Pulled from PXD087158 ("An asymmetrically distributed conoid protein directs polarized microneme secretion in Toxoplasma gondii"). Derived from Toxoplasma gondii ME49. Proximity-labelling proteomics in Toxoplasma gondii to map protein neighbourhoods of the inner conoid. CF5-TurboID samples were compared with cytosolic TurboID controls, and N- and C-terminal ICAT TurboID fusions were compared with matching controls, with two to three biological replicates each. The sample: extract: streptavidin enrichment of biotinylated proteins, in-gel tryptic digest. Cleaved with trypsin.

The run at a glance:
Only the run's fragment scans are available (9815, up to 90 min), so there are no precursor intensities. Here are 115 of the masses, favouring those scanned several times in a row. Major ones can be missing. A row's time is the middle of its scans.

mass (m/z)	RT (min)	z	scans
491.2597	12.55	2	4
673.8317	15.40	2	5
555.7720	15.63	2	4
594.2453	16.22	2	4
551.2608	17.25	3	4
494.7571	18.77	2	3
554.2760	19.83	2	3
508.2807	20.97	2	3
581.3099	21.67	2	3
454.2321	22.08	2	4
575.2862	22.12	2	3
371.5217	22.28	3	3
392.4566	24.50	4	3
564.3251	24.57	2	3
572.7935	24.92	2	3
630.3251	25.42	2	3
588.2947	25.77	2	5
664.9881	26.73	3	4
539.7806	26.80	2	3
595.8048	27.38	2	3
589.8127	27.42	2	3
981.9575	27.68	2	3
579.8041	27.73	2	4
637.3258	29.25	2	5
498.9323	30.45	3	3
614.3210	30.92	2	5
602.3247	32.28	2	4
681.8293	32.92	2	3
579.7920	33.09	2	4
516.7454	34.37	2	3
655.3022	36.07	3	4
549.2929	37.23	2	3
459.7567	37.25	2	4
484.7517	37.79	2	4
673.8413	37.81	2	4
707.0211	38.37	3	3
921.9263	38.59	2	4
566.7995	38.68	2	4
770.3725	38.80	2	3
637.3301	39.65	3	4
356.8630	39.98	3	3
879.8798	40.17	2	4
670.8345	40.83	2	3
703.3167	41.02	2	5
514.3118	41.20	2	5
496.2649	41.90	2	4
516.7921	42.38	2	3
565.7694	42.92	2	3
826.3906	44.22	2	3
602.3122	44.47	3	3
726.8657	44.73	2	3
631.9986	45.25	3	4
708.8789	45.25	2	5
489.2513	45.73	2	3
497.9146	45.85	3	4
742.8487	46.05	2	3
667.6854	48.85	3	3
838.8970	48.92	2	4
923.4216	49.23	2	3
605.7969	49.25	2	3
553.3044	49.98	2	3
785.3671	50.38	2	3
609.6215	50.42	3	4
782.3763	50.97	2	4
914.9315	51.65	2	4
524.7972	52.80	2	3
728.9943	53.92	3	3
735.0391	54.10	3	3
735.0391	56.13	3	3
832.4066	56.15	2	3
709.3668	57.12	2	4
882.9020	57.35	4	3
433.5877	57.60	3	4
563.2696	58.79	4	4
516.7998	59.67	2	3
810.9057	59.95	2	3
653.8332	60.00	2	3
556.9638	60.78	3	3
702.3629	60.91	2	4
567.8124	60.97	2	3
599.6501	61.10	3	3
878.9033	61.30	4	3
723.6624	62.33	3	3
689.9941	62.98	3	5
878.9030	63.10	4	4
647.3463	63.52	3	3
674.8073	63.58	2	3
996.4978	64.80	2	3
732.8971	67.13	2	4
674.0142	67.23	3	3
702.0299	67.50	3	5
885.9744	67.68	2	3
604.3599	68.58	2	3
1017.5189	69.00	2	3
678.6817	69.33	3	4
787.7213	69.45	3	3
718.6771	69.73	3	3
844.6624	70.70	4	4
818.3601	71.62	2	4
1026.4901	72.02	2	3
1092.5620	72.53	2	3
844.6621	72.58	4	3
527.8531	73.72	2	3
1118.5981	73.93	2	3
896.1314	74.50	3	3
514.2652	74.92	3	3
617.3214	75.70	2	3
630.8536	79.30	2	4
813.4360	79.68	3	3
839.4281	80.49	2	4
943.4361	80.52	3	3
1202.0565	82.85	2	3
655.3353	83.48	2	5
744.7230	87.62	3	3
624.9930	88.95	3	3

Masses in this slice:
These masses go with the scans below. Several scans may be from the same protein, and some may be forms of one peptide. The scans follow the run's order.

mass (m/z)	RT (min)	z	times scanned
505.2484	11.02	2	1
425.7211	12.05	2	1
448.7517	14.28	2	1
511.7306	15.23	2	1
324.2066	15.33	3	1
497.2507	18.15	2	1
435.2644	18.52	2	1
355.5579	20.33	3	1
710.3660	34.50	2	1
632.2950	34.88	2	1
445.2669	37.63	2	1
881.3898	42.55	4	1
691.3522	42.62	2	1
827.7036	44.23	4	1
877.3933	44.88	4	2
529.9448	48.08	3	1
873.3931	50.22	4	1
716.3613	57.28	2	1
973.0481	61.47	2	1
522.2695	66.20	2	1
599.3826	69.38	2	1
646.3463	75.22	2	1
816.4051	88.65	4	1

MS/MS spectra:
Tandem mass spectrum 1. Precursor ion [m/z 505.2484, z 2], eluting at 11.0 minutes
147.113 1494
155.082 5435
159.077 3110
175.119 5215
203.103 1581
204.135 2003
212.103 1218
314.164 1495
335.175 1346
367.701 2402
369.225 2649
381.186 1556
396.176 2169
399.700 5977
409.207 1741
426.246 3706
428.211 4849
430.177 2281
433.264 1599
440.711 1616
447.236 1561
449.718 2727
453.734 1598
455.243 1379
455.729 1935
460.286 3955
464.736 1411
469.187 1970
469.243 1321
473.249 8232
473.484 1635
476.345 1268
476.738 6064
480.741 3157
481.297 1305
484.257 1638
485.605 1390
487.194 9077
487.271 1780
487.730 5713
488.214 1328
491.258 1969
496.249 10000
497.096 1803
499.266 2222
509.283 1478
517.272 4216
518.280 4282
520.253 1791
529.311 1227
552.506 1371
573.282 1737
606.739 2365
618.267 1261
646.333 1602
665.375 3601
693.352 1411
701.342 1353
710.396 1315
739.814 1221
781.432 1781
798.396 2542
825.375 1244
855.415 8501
Explained peaks:
155.082 b2
175.119 y1
212.103 b3
367.701 y7-CH4SO(2+)
369.225 y3
399.700 y7(2+)
426.246 y4
428.211 y8(2+)
430.177 internal GPQM(+15.99)
473.249 parent-CH4SO(2+)
476.738 y9(2+)
509.283 y5-CH4SO
520.253 b6-CH4SO
573.282 y5
701.342 y6
798.396 y7
855.415 y8
Proposed sequence: GPGPQM(+15.99)GPPR, 99%
Protein: Uncharacterized protein (TGME49_232130, A0A125YLA3)

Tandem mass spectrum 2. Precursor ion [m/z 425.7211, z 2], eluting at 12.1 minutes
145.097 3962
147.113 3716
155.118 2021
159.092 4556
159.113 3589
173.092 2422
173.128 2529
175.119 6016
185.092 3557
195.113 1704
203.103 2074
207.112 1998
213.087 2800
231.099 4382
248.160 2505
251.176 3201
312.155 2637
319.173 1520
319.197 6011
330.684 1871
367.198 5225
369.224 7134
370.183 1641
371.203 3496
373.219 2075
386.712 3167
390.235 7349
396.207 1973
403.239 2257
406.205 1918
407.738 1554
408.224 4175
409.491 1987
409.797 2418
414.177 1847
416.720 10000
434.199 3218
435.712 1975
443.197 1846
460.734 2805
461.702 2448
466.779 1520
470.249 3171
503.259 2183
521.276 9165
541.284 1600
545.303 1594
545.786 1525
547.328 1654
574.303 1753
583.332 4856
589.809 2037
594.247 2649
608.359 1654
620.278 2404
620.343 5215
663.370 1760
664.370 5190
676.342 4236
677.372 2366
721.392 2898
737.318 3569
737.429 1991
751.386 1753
Explained peaks:
147.113 y1
203.103 a2
213.087 b2-H2O
231.099 b2
248.160 y2
312.155 b3-H2O
319.197 y3
390.235 y4
416.720 parent-H2O(2+)
443.197 b4-H2O
521.276 y5
620.343 y6
721.392 y7
Proposed sequence: ETVMAATK, 99%
Protein: Eukaryotic translation initiation factor 3 subunit C (TGME49_294620, S8GL66)

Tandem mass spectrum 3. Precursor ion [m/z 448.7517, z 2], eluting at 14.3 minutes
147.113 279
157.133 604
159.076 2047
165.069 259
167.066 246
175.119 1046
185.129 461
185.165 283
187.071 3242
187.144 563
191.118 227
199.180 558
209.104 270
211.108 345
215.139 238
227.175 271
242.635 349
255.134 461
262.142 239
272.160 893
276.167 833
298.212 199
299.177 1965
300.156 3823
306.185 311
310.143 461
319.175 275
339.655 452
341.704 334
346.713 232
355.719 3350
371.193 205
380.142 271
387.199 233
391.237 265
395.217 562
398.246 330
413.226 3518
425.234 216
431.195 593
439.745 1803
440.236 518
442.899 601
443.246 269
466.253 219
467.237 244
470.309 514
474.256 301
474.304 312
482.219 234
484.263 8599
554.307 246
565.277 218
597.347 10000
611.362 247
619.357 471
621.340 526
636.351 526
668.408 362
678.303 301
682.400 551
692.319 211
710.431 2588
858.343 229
Explained peaks:
157.133 internal AL-CO
159.076 a2
175.119 y1
185.129 internal AL
187.071 b2
199.180 internal LL-CO
209.104 internal AH
227.175 internal LL
242.635 y4(2+)
272.160 a3
276.167 y2
298.212 internal ALL
299.177 y5(2+)
300.156 b3
346.713 y6-H2O(2+)
355.719 y6(2+)
391.237 y7(2+)
395.217 y3-H2O
413.226 y3
439.745 parent-H2O(2+)
440.236 parent-NH3(2+)
466.253 y4-H2O
467.237 y4-NH3
484.263 y4
597.347 y5
621.340 b6
710.431 y6
Proposed sequence: DALLAHTR, 99%
Protein: Pre-mRNA-processing factor 17 (TGME49_265410, A0A125YIT1)

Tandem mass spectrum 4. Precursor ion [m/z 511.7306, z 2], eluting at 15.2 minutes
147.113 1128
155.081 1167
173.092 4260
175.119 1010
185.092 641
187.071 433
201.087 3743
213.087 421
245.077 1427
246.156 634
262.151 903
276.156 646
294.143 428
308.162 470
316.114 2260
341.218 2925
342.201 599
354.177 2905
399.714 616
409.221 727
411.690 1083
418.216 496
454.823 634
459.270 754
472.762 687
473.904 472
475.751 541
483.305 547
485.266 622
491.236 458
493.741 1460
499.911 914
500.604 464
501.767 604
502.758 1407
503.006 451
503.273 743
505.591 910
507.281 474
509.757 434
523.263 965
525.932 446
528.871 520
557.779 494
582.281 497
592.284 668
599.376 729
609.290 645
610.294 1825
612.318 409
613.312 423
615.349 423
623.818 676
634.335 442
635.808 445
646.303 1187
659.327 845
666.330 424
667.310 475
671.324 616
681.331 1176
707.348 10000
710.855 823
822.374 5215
Explained peaks:
173.092 a2
175.119 y1
185.092 internal PS
201.087 b2
213.087 internal DP
245.077 internal ED
262.151 y2
316.114 b3
354.177 y6(2+)
409.221 y3
411.690 y7(2+)
523.263 y4
592.284 y5-H2O
610.294 y5
707.348 y6
822.374 y7
Proposed sequence: AEDPSNFSR, 99%
Protein: Pre-mRNA-processing factor 17 (TGME49_265410, A0A125YIT1)

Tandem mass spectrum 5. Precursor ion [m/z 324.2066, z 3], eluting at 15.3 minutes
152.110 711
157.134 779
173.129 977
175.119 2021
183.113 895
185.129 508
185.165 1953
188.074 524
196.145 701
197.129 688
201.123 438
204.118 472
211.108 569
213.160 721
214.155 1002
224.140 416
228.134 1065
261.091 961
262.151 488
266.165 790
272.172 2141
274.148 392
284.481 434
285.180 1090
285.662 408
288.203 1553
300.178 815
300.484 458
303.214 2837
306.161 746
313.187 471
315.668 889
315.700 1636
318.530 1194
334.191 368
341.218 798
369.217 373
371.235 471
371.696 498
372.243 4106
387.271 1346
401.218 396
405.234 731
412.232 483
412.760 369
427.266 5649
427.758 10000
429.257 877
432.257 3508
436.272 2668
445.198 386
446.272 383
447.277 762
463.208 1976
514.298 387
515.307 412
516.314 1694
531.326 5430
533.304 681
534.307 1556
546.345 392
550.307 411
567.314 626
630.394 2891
Explained peaks:
152.110 y2(2+)
175.119 y1
185.165 internal LV-CO
211.108 b2-NH3
213.160 internal LV
228.134 b2
266.165 y4(2+)
303.214 y2
315.700 y5(2+)
318.530 parent-NH3(3+)
341.218 b3
372.243 y6(2+)
427.266 y7-H2O(2+)
427.758 y7-NH3(2+)
432.257 y3
436.272 y7(2+)
514.298 y4-NH3
531.326 y4
630.394 y5
Proposed sequence: VQLVVEKR, 99%
Protein: Eukaryotic translation initiation factor 3 subunit C (TGME49_294620, S8GL66)

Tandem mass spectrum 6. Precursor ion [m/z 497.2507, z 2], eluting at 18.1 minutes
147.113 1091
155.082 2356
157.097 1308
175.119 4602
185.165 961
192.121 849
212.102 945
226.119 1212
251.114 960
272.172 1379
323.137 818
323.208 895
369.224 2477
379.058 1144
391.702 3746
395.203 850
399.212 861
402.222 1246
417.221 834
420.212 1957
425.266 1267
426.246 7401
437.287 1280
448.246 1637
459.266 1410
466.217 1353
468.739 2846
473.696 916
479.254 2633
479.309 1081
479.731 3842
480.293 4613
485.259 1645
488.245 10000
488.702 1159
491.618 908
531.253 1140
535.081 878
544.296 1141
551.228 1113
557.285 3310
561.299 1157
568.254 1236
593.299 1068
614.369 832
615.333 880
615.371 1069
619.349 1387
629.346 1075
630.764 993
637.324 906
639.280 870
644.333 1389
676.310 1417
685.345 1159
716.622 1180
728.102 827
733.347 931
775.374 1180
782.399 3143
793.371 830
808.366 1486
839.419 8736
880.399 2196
Compared with scan 1, the neutral mass is about 16.00 Da lighter. Shared peaks include that scan's b2, b3, y1, y3 and y4. Moved by the same mass, divided by the ion's charge: scan 1's y5 to 557.285, y6 to 685.345, y7 to 782.399, y7(2+) to 391.702, y8 to 839.419.
Explained peaks:
155.082 b2
175.119 y1
212.102 b3
226.119 internal PQ
272.172 y2
369.224 y3
391.702 y7(2+)
420.212 y8(2+)
426.246 y4
468.739 y9(2+)
488.245 parent-H2O(2+)
551.228 b6-NH3
557.285 y5
568.254 b6
685.345 y6
782.399 y7
839.419 y8
Proposed sequence: GPGPQMGPPR, 99%
Protein: Uncharacterized protein (TGME49_232130, A0A125YLA3)

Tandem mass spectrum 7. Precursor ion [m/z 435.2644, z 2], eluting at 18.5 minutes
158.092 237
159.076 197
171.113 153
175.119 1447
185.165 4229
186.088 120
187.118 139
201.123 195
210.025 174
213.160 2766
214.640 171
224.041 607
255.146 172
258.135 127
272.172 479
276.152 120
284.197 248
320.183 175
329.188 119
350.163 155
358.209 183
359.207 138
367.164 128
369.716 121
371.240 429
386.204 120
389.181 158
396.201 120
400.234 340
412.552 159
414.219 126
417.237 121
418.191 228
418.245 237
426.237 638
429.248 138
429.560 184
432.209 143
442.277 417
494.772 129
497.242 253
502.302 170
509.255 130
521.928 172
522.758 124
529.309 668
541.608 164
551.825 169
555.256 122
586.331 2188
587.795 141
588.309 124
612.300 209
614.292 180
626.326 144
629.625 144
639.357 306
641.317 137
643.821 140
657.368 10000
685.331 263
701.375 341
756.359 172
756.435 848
Explained peaks:
158.092 y1-NH3
159.076 internal SA
171.113 internal VA
175.119 y1
185.165 a2
213.160 b2
255.146 y2-NH3
272.172 y2
284.197 b3
320.183 y7-H2O(2+)
329.188 y7(2+)
369.716 y8-H2O(2+)
371.240 y3
442.277 y4
529.309 y5
586.331 y6
639.357 y7-H2O
657.368 y7
756.435 y8
Proposed sequence: LVAGSAVPR, 99%
Protein: methionine--tRNA ligase (TGME49_289300, S8G878)

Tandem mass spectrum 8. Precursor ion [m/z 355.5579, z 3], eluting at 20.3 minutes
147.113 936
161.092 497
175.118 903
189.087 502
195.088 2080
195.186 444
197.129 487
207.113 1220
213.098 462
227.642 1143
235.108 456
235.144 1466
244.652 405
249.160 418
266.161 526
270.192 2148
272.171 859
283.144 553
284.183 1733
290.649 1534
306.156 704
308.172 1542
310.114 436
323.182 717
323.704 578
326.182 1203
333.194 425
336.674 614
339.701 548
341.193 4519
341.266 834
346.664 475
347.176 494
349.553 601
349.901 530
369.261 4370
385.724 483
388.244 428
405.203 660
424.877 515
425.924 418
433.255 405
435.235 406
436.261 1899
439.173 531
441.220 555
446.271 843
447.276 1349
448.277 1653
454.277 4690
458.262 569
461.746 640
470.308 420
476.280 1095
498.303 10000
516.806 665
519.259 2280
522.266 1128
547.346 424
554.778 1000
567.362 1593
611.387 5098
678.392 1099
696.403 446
Explained peaks:
147.113 y1
195.088 internal GH
227.642 y4(2+)
266.161 y2-H2O
270.192 b2
284.183 y5(2+)
308.172 internal LGH
323.182 y3-H2O
339.701 y6-H2O(2+)
341.193 y3
341.266 a3
349.553 parent-H2O(3+)
369.261 b3
446.271 y8-NH3(2+)
454.277 y4
470.308 a4
498.303 b4
567.362 y5
611.387 b5
678.392 y6-H2O
696.403 y6
Proposed sequence: RLVELLGHK, 99%
Protein: Importin subunit alpha (TGME49_252290, A0A125YID0)

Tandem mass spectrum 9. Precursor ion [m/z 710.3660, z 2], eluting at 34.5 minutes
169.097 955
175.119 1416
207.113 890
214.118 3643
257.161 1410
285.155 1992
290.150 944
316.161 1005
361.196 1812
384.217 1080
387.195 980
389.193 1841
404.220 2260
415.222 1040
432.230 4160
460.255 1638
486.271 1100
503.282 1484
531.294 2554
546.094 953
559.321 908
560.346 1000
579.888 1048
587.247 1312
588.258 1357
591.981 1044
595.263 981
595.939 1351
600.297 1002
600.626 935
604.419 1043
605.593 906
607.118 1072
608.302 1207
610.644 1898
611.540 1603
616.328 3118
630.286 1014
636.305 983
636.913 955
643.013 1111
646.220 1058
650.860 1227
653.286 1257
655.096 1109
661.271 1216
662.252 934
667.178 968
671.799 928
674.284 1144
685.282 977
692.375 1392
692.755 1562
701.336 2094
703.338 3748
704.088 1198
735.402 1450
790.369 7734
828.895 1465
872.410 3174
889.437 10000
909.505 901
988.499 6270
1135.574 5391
Explained peaks:
175.119 y1
214.118 b3
257.161 a4
285.155 b4
290.150 internal AAF
387.195 y3-NH3
404.220 y3
432.230 b5
531.294 b6
703.338 y6
790.369 y7
872.410 y8-NH3
889.437 y8
988.499 y9
1135.574 y10
Proposed sequence: AAAAFVVSSPDQTR, 99%
Protein: CBS domain-containing protein (TGME49_239870, S8F4M7)

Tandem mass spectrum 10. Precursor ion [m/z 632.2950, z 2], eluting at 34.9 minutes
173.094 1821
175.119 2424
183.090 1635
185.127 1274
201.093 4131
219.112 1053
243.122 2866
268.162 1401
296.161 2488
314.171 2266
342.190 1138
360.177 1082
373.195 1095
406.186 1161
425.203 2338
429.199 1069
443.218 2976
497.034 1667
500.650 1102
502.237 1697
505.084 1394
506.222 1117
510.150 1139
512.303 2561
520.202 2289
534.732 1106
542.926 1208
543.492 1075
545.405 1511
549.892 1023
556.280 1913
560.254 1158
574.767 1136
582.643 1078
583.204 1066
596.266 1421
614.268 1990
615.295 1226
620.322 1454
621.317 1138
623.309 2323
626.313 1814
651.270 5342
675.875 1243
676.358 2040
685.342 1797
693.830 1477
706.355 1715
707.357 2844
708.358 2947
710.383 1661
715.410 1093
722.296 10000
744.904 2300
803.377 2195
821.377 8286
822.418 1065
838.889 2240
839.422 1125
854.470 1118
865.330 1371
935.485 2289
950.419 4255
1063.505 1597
Explained peaks:
173.094 a2
175.119 y1
296.161 b3-H2O
314.171 b3
406.186 y3
425.203 b4-H2O
443.218 b4
651.270 y5
821.377 y7
950.419 y8
1063.505 y9
Proposed sequence: EALEVAMNAC(+57.02)R, 99%
Protein: methionine--tRNA ligase (TGME49_289300, S8G878)

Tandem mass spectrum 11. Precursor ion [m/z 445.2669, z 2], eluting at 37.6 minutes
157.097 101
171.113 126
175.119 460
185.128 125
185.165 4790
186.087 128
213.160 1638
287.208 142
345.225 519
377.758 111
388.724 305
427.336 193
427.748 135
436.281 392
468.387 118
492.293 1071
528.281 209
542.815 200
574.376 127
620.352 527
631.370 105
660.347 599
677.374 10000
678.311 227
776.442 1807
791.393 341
Explained peaks:
157.097 internal VG
171.113 internal GL
175.119 y1
185.165 a2
186.087 internal GQ
213.160 b2
345.225 y3
388.724 y7(2+)
492.293 y4
528.281 b5-NH3
620.352 y5
660.347 y6-NH3
677.374 y6
776.442 y7
Proposed sequence: LVGQFGLR, 99%
Protein: methionine--tRNA ligase (TGME49_289300, S8G878)

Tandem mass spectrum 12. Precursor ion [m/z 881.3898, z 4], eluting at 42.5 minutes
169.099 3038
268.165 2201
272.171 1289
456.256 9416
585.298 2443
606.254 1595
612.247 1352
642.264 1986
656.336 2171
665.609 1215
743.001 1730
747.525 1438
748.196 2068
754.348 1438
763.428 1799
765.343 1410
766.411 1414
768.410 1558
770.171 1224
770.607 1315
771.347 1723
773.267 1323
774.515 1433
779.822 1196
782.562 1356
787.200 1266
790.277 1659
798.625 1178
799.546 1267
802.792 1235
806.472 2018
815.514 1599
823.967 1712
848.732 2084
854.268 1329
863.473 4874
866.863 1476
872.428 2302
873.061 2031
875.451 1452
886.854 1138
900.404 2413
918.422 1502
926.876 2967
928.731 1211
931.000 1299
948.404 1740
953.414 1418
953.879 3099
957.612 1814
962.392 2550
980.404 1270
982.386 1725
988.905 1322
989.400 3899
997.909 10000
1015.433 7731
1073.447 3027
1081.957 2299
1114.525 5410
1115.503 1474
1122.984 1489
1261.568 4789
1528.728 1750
Explained peaks:
169.099 internal AP
268.165 internal PAV
272.171 y2
456.256 y4
585.298 y5
656.336 y6
665.609 b20(3+)
900.404 y8
926.876 b18(2+)
953.879 b19-NH3(2+)
962.392 b19(2+)
988.905 b20-H2O(2+)
989.400 b20-NH3(2+)
997.909 b20(2+)
1015.433 y9
1073.447 b22-NH3(2+)
1081.957 b22(2+)
1122.984 b23-NH3(2+)
1261.568 y11
1528.728 y14
Proposed sequence: QGTGYM(+15.99)VGHHTM(+15.99)SSTMGGAAPAVFVDEDAEPSPR, 35% / QGTGYM(+15.99)VGHHTMSSTM(+15.99)GGAAPAVFVDEDAEPSPR, 35% / QGTGYMVGHHTM(+15.99)SSTM(+15.99)GGAAPAVFVDEDAEPSPR, 20%
Positional isomers that this scan does not fully resolve.
Protein: Multi-pass transmembrane protein (TGME49_219270, A0A125YRY4)

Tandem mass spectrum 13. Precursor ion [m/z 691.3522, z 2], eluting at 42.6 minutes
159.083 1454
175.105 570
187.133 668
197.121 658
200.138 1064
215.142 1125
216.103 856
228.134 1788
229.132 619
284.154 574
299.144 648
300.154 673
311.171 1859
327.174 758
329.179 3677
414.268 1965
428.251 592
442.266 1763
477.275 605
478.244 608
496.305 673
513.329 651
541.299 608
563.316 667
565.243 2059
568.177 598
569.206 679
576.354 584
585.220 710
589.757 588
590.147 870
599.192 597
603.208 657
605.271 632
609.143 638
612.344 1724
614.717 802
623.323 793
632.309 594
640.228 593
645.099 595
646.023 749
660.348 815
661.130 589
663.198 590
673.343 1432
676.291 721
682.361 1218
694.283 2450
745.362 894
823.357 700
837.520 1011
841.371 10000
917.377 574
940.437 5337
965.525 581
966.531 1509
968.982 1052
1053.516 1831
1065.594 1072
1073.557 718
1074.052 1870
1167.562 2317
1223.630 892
Explained peaks:
215.142 b2
311.171 b3-H2O
329.179 b3
414.268 a4
428.251 internal TNLV
442.266 b4
676.291 y6-H2O
823.357 y7-H2O
841.371 y7
940.437 y8
1053.516 y9
1167.562 y10
Proposed sequence: LTNLVFESESSR, 90%
Protein: Eukaryotic translation initiation factor 3 subunit C (TGME49_294620, S8GL66)

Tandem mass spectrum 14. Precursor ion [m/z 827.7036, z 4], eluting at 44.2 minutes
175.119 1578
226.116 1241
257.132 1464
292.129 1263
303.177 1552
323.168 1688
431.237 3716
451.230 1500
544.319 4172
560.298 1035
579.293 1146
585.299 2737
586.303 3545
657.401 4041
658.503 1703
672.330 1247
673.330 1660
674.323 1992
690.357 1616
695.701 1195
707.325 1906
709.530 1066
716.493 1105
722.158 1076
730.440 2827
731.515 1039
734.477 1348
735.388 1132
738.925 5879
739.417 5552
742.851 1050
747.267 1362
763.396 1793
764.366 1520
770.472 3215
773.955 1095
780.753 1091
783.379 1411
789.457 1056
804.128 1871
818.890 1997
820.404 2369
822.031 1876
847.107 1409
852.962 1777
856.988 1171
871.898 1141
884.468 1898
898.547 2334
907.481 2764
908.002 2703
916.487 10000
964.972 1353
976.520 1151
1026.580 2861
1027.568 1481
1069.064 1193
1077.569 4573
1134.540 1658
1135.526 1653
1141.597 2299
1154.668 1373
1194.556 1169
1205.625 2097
Explained peaks:
175.119 y1
226.116 b3
303.177 y2
431.237 y3
451.230 internal PPQQ
544.319 y4
579.293 internal PPQQQ
657.401 y5
738.925 y12(2+)
884.468 b27(3+)
898.547 y7
907.481 b20-H2O(2+)
916.487 b20(2+)
976.520 b11
1069.064 b23-NH3(2+)
1077.569 b12
1141.597 b24(2+)
1154.668 y9
1205.625 b14
Proposed sequence: GAPLSSHIGGVTGAKPQTATPPQQQQLLLQQR, 90%
Protein: Chromodomain helicase DNA binding protein CHD1/SWI2/SNF2 (TGME49_258240, S8F110)

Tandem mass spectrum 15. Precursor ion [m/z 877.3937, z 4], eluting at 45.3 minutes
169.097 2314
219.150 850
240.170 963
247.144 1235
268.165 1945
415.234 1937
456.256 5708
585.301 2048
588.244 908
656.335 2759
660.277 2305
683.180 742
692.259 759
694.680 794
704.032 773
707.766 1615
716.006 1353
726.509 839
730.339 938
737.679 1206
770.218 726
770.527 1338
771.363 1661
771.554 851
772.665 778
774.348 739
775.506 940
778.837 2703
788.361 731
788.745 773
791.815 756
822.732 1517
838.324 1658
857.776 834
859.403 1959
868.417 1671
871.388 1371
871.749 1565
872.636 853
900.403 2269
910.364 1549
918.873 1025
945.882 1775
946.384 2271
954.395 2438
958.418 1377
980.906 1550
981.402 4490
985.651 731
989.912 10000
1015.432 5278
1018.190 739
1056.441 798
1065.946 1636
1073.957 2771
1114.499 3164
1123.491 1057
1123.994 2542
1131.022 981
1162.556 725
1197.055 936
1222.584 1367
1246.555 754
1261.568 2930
Explained peaks:
169.097 internal AP
219.150 internal VF-CO
247.144 internal VF
268.165 internal PAV
415.234 internal PAVF
456.256 y4
585.301 y5
656.335 y6
660.277 b20(3+)
771.363 y7
900.403 y8
910.364 b18-NH3(2+)
918.873 b18(2+)
945.882 b19-NH3(2+)
946.384 b19-NH3(2+)+i
954.395 b19(2+)
980.906 b20-H2O(2+)
981.402 b20-NH3(2+)
989.912 b20(2+)
1015.432 y9
1073.957 b22(2+)
1114.499 y10
1123.491 b23(2+)
1123.994 b23(2+)+i
1246.555 b25(2+)
1261.568 y11
Proposed sequence: QGTGYM(+15.99)VGHHTMSSTMGGAAPAVFVDEDAEPSPR, 40% / QGTGYMVGHHTM(+15.99)SSTMGGAAPAVFVDEDAEPSPR, 25% / QGTGYMVGHHTMSSTM(+15.99)GGAAPAVFVDEDAEPSPR, 25%
Positional isomers that this scan does not fully resolve.
Protein: Multi-pass transmembrane protein (TGME49_219270, A0A125YRY4)

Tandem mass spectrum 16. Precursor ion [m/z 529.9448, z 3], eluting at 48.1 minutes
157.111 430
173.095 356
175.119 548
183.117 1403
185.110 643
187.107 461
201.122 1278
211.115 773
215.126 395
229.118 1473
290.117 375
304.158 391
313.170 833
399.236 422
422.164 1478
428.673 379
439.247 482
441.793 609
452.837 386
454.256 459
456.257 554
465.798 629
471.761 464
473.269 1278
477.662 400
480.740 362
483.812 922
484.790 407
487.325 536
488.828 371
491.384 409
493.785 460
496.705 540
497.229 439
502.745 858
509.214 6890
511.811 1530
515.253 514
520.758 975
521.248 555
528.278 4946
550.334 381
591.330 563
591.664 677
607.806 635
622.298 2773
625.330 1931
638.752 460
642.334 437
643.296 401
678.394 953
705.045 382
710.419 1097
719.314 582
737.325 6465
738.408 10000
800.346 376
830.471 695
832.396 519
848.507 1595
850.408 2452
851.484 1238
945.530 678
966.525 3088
Explained peaks:
175.119 y1
201.122 internal LS
229.118 internal LD
313.170 b5(2+)
399.236 b3
509.214 y4
528.278 b4
622.298 y5
625.330 b5
710.419 a6
719.314 y6-H2O
737.325 y6
738.408 b6
832.396 y7-H2O
850.408 y7
966.525 b8
Proposed sequence: RLEEPLLDLSC(+57.02)SR, 99%
Protein: methionine--tRNA ligase (TGME49_289300, S8G878)

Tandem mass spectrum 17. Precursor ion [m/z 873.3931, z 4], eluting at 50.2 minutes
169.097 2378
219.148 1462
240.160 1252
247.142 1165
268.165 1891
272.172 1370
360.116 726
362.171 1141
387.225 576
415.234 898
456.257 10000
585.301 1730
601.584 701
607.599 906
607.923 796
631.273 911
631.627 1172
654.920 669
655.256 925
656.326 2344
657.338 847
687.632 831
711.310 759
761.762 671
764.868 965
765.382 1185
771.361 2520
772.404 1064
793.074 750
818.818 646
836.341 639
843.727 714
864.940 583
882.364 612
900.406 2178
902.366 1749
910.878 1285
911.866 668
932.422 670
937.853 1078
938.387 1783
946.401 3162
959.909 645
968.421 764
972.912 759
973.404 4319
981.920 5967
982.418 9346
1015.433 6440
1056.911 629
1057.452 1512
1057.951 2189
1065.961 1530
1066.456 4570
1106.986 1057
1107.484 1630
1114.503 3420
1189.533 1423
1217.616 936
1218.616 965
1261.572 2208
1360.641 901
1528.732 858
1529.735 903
Explained peaks:
169.097 internal AP
268.165 internal PAV
272.172 y2
362.171 internal FVD
415.234 internal PAVF
456.257 y4
585.301 y5
631.273 b19(3+)
764.868 y14(2+)
771.361 y7
882.364 b17(2+)
900.406 y8
902.366 b18-NH3(2+)
910.878 b18(2+)
946.401 b19(2+)
972.912 b20-H2O(2+)
973.404 b20-NH3(2+)
981.920 b20(2+)
982.418 b20(2+)+i
1015.433 y9
1057.452 b22-NH3(2+)
1057.951 b22-NH3(2+)+i
1065.961 b22(2+)
1106.986 b23-NH3(2+)
1107.484 b23-NH3(2+)+i
1114.503 y10
1261.572 y11
1360.641 y12
1528.732 y14
1529.735 y14+i
Proposed sequence: QGTGYMVGHHTMSSTMGGAAPAVFVDEDAEPSPR, 90%
Protein: Multi-pass transmembrane protein (TGME49_219270, A0A125YRY4)

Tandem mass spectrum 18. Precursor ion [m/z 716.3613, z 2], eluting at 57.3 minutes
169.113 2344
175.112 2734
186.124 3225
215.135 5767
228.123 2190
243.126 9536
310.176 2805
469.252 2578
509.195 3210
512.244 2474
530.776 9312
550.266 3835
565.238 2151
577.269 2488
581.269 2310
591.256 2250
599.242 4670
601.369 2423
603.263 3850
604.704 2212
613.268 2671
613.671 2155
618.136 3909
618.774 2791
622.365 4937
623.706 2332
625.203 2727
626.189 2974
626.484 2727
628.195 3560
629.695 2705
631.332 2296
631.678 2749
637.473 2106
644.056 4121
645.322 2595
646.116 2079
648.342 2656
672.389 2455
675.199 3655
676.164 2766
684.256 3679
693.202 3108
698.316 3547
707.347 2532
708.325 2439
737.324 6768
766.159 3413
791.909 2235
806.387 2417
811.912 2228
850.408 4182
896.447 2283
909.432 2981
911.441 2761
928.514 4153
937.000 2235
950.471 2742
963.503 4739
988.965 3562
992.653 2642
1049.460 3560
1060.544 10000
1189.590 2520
Explained peaks:
530.776 y9(2+)
737.324 y6
850.408 y7
1060.544 y9
1189.590 y10
Proposed sequence: LEEPLLDLSC(+57.02)SR, 90%
Protein: methionine--tRNA ligase (TGME49_289300, S8G878)

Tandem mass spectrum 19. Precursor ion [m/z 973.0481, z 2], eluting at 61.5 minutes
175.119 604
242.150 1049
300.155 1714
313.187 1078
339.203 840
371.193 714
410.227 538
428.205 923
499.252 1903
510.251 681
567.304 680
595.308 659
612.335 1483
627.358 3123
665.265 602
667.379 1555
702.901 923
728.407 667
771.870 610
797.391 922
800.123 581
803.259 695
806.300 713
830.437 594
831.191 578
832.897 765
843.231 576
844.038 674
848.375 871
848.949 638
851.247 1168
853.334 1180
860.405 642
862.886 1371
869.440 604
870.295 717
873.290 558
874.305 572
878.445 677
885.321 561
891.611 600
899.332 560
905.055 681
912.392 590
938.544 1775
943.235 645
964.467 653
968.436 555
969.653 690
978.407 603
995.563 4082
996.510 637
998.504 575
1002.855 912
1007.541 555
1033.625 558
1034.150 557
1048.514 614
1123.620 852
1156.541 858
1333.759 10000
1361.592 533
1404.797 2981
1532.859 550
Explained peaks:
175.119 y1
242.150 internal LQ
300.155 b3
313.187 internal ALQ
339.203 internal PLQ
595.308 b6-NH3
612.335 b6
627.358 y5
667.379 y12(2+)
702.901 y13(2+)
728.407 y6
938.544 y8
995.563 y9
1123.620 y10
1333.759 y12
1404.797 y13
1532.859 y14
Proposed sequence: IDALQAPLQGPLTPQQVR, 99%
Protein: Pre-mRNA-processing factor 17 (TGME49_265410, A0A125YIT1)

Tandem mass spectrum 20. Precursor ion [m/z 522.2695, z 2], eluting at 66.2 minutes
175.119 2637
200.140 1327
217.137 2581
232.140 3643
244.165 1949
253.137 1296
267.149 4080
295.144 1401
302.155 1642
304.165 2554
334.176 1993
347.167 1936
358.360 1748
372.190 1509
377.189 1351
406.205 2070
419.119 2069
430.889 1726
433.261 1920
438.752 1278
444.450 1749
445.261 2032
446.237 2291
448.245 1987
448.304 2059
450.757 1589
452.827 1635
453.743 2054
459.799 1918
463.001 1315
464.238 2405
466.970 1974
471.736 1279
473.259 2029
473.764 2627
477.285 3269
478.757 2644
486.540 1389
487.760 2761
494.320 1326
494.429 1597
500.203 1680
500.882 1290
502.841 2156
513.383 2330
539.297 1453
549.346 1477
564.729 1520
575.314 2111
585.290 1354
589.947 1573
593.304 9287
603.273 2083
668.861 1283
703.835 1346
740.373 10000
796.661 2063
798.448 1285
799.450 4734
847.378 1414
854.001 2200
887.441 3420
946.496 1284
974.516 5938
Explained peaks:
175.119 y1
232.140 y2
304.165 b3
347.167 y3
446.237 y4
593.304 y5
740.373 y6
887.441 y7
Proposed sequence: GVFFFVDGR, 99%
Protein: MORN repeat-containing protein (TGME49_207830, A0A125YVG8)

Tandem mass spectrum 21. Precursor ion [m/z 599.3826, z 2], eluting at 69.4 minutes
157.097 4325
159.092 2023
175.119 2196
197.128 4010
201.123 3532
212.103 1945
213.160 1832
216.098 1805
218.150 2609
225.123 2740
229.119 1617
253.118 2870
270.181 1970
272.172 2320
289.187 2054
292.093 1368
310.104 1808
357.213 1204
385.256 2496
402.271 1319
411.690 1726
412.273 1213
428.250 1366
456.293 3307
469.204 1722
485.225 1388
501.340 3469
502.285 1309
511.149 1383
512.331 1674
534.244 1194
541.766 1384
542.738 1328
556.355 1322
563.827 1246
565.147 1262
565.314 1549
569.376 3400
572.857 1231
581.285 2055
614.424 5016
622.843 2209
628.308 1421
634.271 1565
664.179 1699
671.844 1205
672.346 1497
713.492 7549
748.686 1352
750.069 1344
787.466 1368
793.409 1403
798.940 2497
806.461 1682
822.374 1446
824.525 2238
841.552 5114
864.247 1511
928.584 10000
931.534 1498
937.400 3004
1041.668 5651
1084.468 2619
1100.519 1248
Explained peaks:
157.097 b2
201.123 y2-NH3
218.150 y2
270.181 b3
289.187 y3
357.213 b4
402.271 y4
428.250 internal VLSQ
501.340 y5
512.331 y10-H2O(2+)
614.424 y6
713.492 y7
824.525 y8-NH3
841.552 y8
928.584 y9
1041.668 y10
Proposed sequence: GVLSQVLVLAAK, 99%
Protein: methionine--tRNA ligase (TGME49_289300, S8G878)

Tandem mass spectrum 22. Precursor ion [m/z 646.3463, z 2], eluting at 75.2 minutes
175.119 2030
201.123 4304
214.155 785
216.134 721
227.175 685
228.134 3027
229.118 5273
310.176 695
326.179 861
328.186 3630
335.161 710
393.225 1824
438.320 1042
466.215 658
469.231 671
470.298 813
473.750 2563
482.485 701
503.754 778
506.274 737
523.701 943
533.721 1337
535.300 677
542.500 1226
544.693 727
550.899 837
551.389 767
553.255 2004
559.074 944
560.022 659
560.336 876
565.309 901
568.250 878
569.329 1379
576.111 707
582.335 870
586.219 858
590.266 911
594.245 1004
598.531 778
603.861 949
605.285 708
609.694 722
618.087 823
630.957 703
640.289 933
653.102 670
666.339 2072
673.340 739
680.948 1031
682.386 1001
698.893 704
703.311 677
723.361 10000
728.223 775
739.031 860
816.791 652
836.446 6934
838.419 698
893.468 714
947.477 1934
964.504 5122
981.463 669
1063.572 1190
Explained peaks:
175.119 y1
201.123 a2
228.134 internal VQ
229.118 b2
310.176 b3-H2O
328.186 b3
393.225 y3
553.255 y4
569.329 b5
666.339 y5
723.361 y6
836.446 y7
947.477 y8-NH3
964.504 y8
1063.572 y9
Proposed sequence: DLVQLGLC(+57.02)AFR, 99%
Protein: Eukaryotic translation initiation factor 3 subunit C (TGME49_294620, S8GL66)

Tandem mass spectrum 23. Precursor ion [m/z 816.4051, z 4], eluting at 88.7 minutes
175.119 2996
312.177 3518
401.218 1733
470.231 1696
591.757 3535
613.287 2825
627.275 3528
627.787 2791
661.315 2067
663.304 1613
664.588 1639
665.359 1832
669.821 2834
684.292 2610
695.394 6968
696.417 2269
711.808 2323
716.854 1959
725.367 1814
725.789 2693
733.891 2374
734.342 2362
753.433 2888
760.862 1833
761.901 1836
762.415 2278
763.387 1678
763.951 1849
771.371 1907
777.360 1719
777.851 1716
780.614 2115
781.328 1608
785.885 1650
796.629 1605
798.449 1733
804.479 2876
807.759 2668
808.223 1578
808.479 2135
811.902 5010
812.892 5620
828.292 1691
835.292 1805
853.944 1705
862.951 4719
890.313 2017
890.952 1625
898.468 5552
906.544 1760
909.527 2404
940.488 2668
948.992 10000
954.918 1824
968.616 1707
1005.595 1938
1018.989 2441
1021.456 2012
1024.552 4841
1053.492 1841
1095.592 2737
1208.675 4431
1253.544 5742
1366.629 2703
Explained peaks:
175.119 y1
312.177 y2
591.757 b10(2+)
627.275 b11(2+)
695.394 y6
734.342 b13(2+)
760.862 b14-H2O(2+)
761.901 y14(2+)
808.479 y7
811.902 parent-H2O(4+)
853.944 y16-H2O(2+)
862.951 y16(2+)
898.468 y17(2+)
909.527 y8
940.488 y18-NH3(2+)
948.992 y18(2+)
1024.552 y9
1095.592 y10
1208.675 y11
1253.544 b11
1366.629 b12
Proposed sequence: FGSDLRFDEDALTATTNAELADTLGNLVHR, 90%
Protein: methionine--tRNA ligase (TGME49_289300, S8G878)

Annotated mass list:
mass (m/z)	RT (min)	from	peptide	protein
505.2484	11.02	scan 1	GPGPQM(+15.99)GPPR	Uncharacterized protein (A0A125YLA3)
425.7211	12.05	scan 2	ETVMAATK	Eukaryotic translation initiation factor 3 subunit C (S8GL66)
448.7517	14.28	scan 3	DALLAHTR	Pre-mRNA-processing factor 17 (A0A125YIT1)
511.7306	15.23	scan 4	AEDPSNFSR	Pre-mRNA-processing factor 17 (A0A125YIT1)
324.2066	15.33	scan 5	VQLVVEKR	Eukaryotic translation initiation factor 3 subunit C (S8GL66)
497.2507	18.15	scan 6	GPGPQMGPPR	Uncharacterized protein (A0A125YLA3)
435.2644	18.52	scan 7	LVAGSAVPR	methionine--tRNA ligase (S8G878)
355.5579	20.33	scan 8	RLVELLGHK	Importin subunit alpha (A0A125YID0)
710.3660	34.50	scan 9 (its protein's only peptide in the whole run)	AAAAFVVSSPDQTR	CBS domain-containing protein (S8F4M7) (rests on one peptide)
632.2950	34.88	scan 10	EALEVAMNAC(+57.02)R	methionine--tRNA ligase (S8G878)
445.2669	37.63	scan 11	LVGQFGLR	methionine--tRNA ligase (S8G878)
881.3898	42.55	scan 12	QGTGYM(+15.99)VGHHTM(+15.99)SSTMGGAAPAVFVDEDAEPSPR (site uncertain)	Multi-pass transmembrane protein (A0A125YRY4)
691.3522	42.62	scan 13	LTNLVFESESSR	Eukaryotic translation initiation factor 3 subunit C (S8GL66)
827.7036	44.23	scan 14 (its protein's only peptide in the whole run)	GAPLSSHIGGVTGAKPQTATPPQQQQLLLQQR	Chromodomain helicase DNA binding protein CHD1/SWI2/SNF2 (S8F110) (rests on one peptide)
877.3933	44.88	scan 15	QGTGYM(+15.99)VGHHTMSSTMGGAAPAVFVDEDAEPSPR (site uncertain)	Multi-pass transmembrane protein (A0A125YRY4)
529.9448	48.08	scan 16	RLEEPLLDLSC(+57.02)SR	methionine--tRNA ligase (S8G878)
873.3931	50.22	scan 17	QGTGYMVGHHTMSSTMGGAAPAVFVDEDAEPSPR	Multi-pass transmembrane protein (A0A125YRY4)
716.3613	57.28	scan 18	LEEPLLDLSC(+57.02)SR	methionine--tRNA ligase (S8G878)
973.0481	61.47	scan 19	IDALQAPLQGPLTPQQVR	Pre-mRNA-processing factor 17 (A0A125YIT1)
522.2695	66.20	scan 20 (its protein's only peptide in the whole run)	GVFFFVDGR	MORN repeat-containing protein (A0A125YVG8) (rests on one peptide)
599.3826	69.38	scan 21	GVLSQVLVLAAK	methionine--tRNA ligase (S8G878)
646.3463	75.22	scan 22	DLVQLGLC(+57.02)AFR	Eukaryotic translation initiation factor 3 subunit C (S8GL66)
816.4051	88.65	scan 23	FGSDLRFDEDALTATTNAELADTLGNLVHR	methionine--tRNA ligase (S8G878)

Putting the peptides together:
- Scans 2, 5, 13 and 22: 4 peptides of Eukaryotic translation initiation factor 3 subunit C (TGME49_294620, S8GL66). These scans cover residues 319-326, 552-563, 612-622 and 733-740 of its 971 residues.
- Scans 3, 4 and 19: 3 peptides of Pre-mRNA-processing factor 17 (TGME49_265410, A0A125YIT1). These scans cover residues 92-109 and 148-164 of its 607 residues.
- Scans 7, 10, 11, 16, 18, 21 and 23: 7 peptides of methionine--tRNA ligase (TGME49_289300, S8G878). These scans cover residues 20-28, 468-480, 602-631, 669-687 and 861-872 of its 976 residues.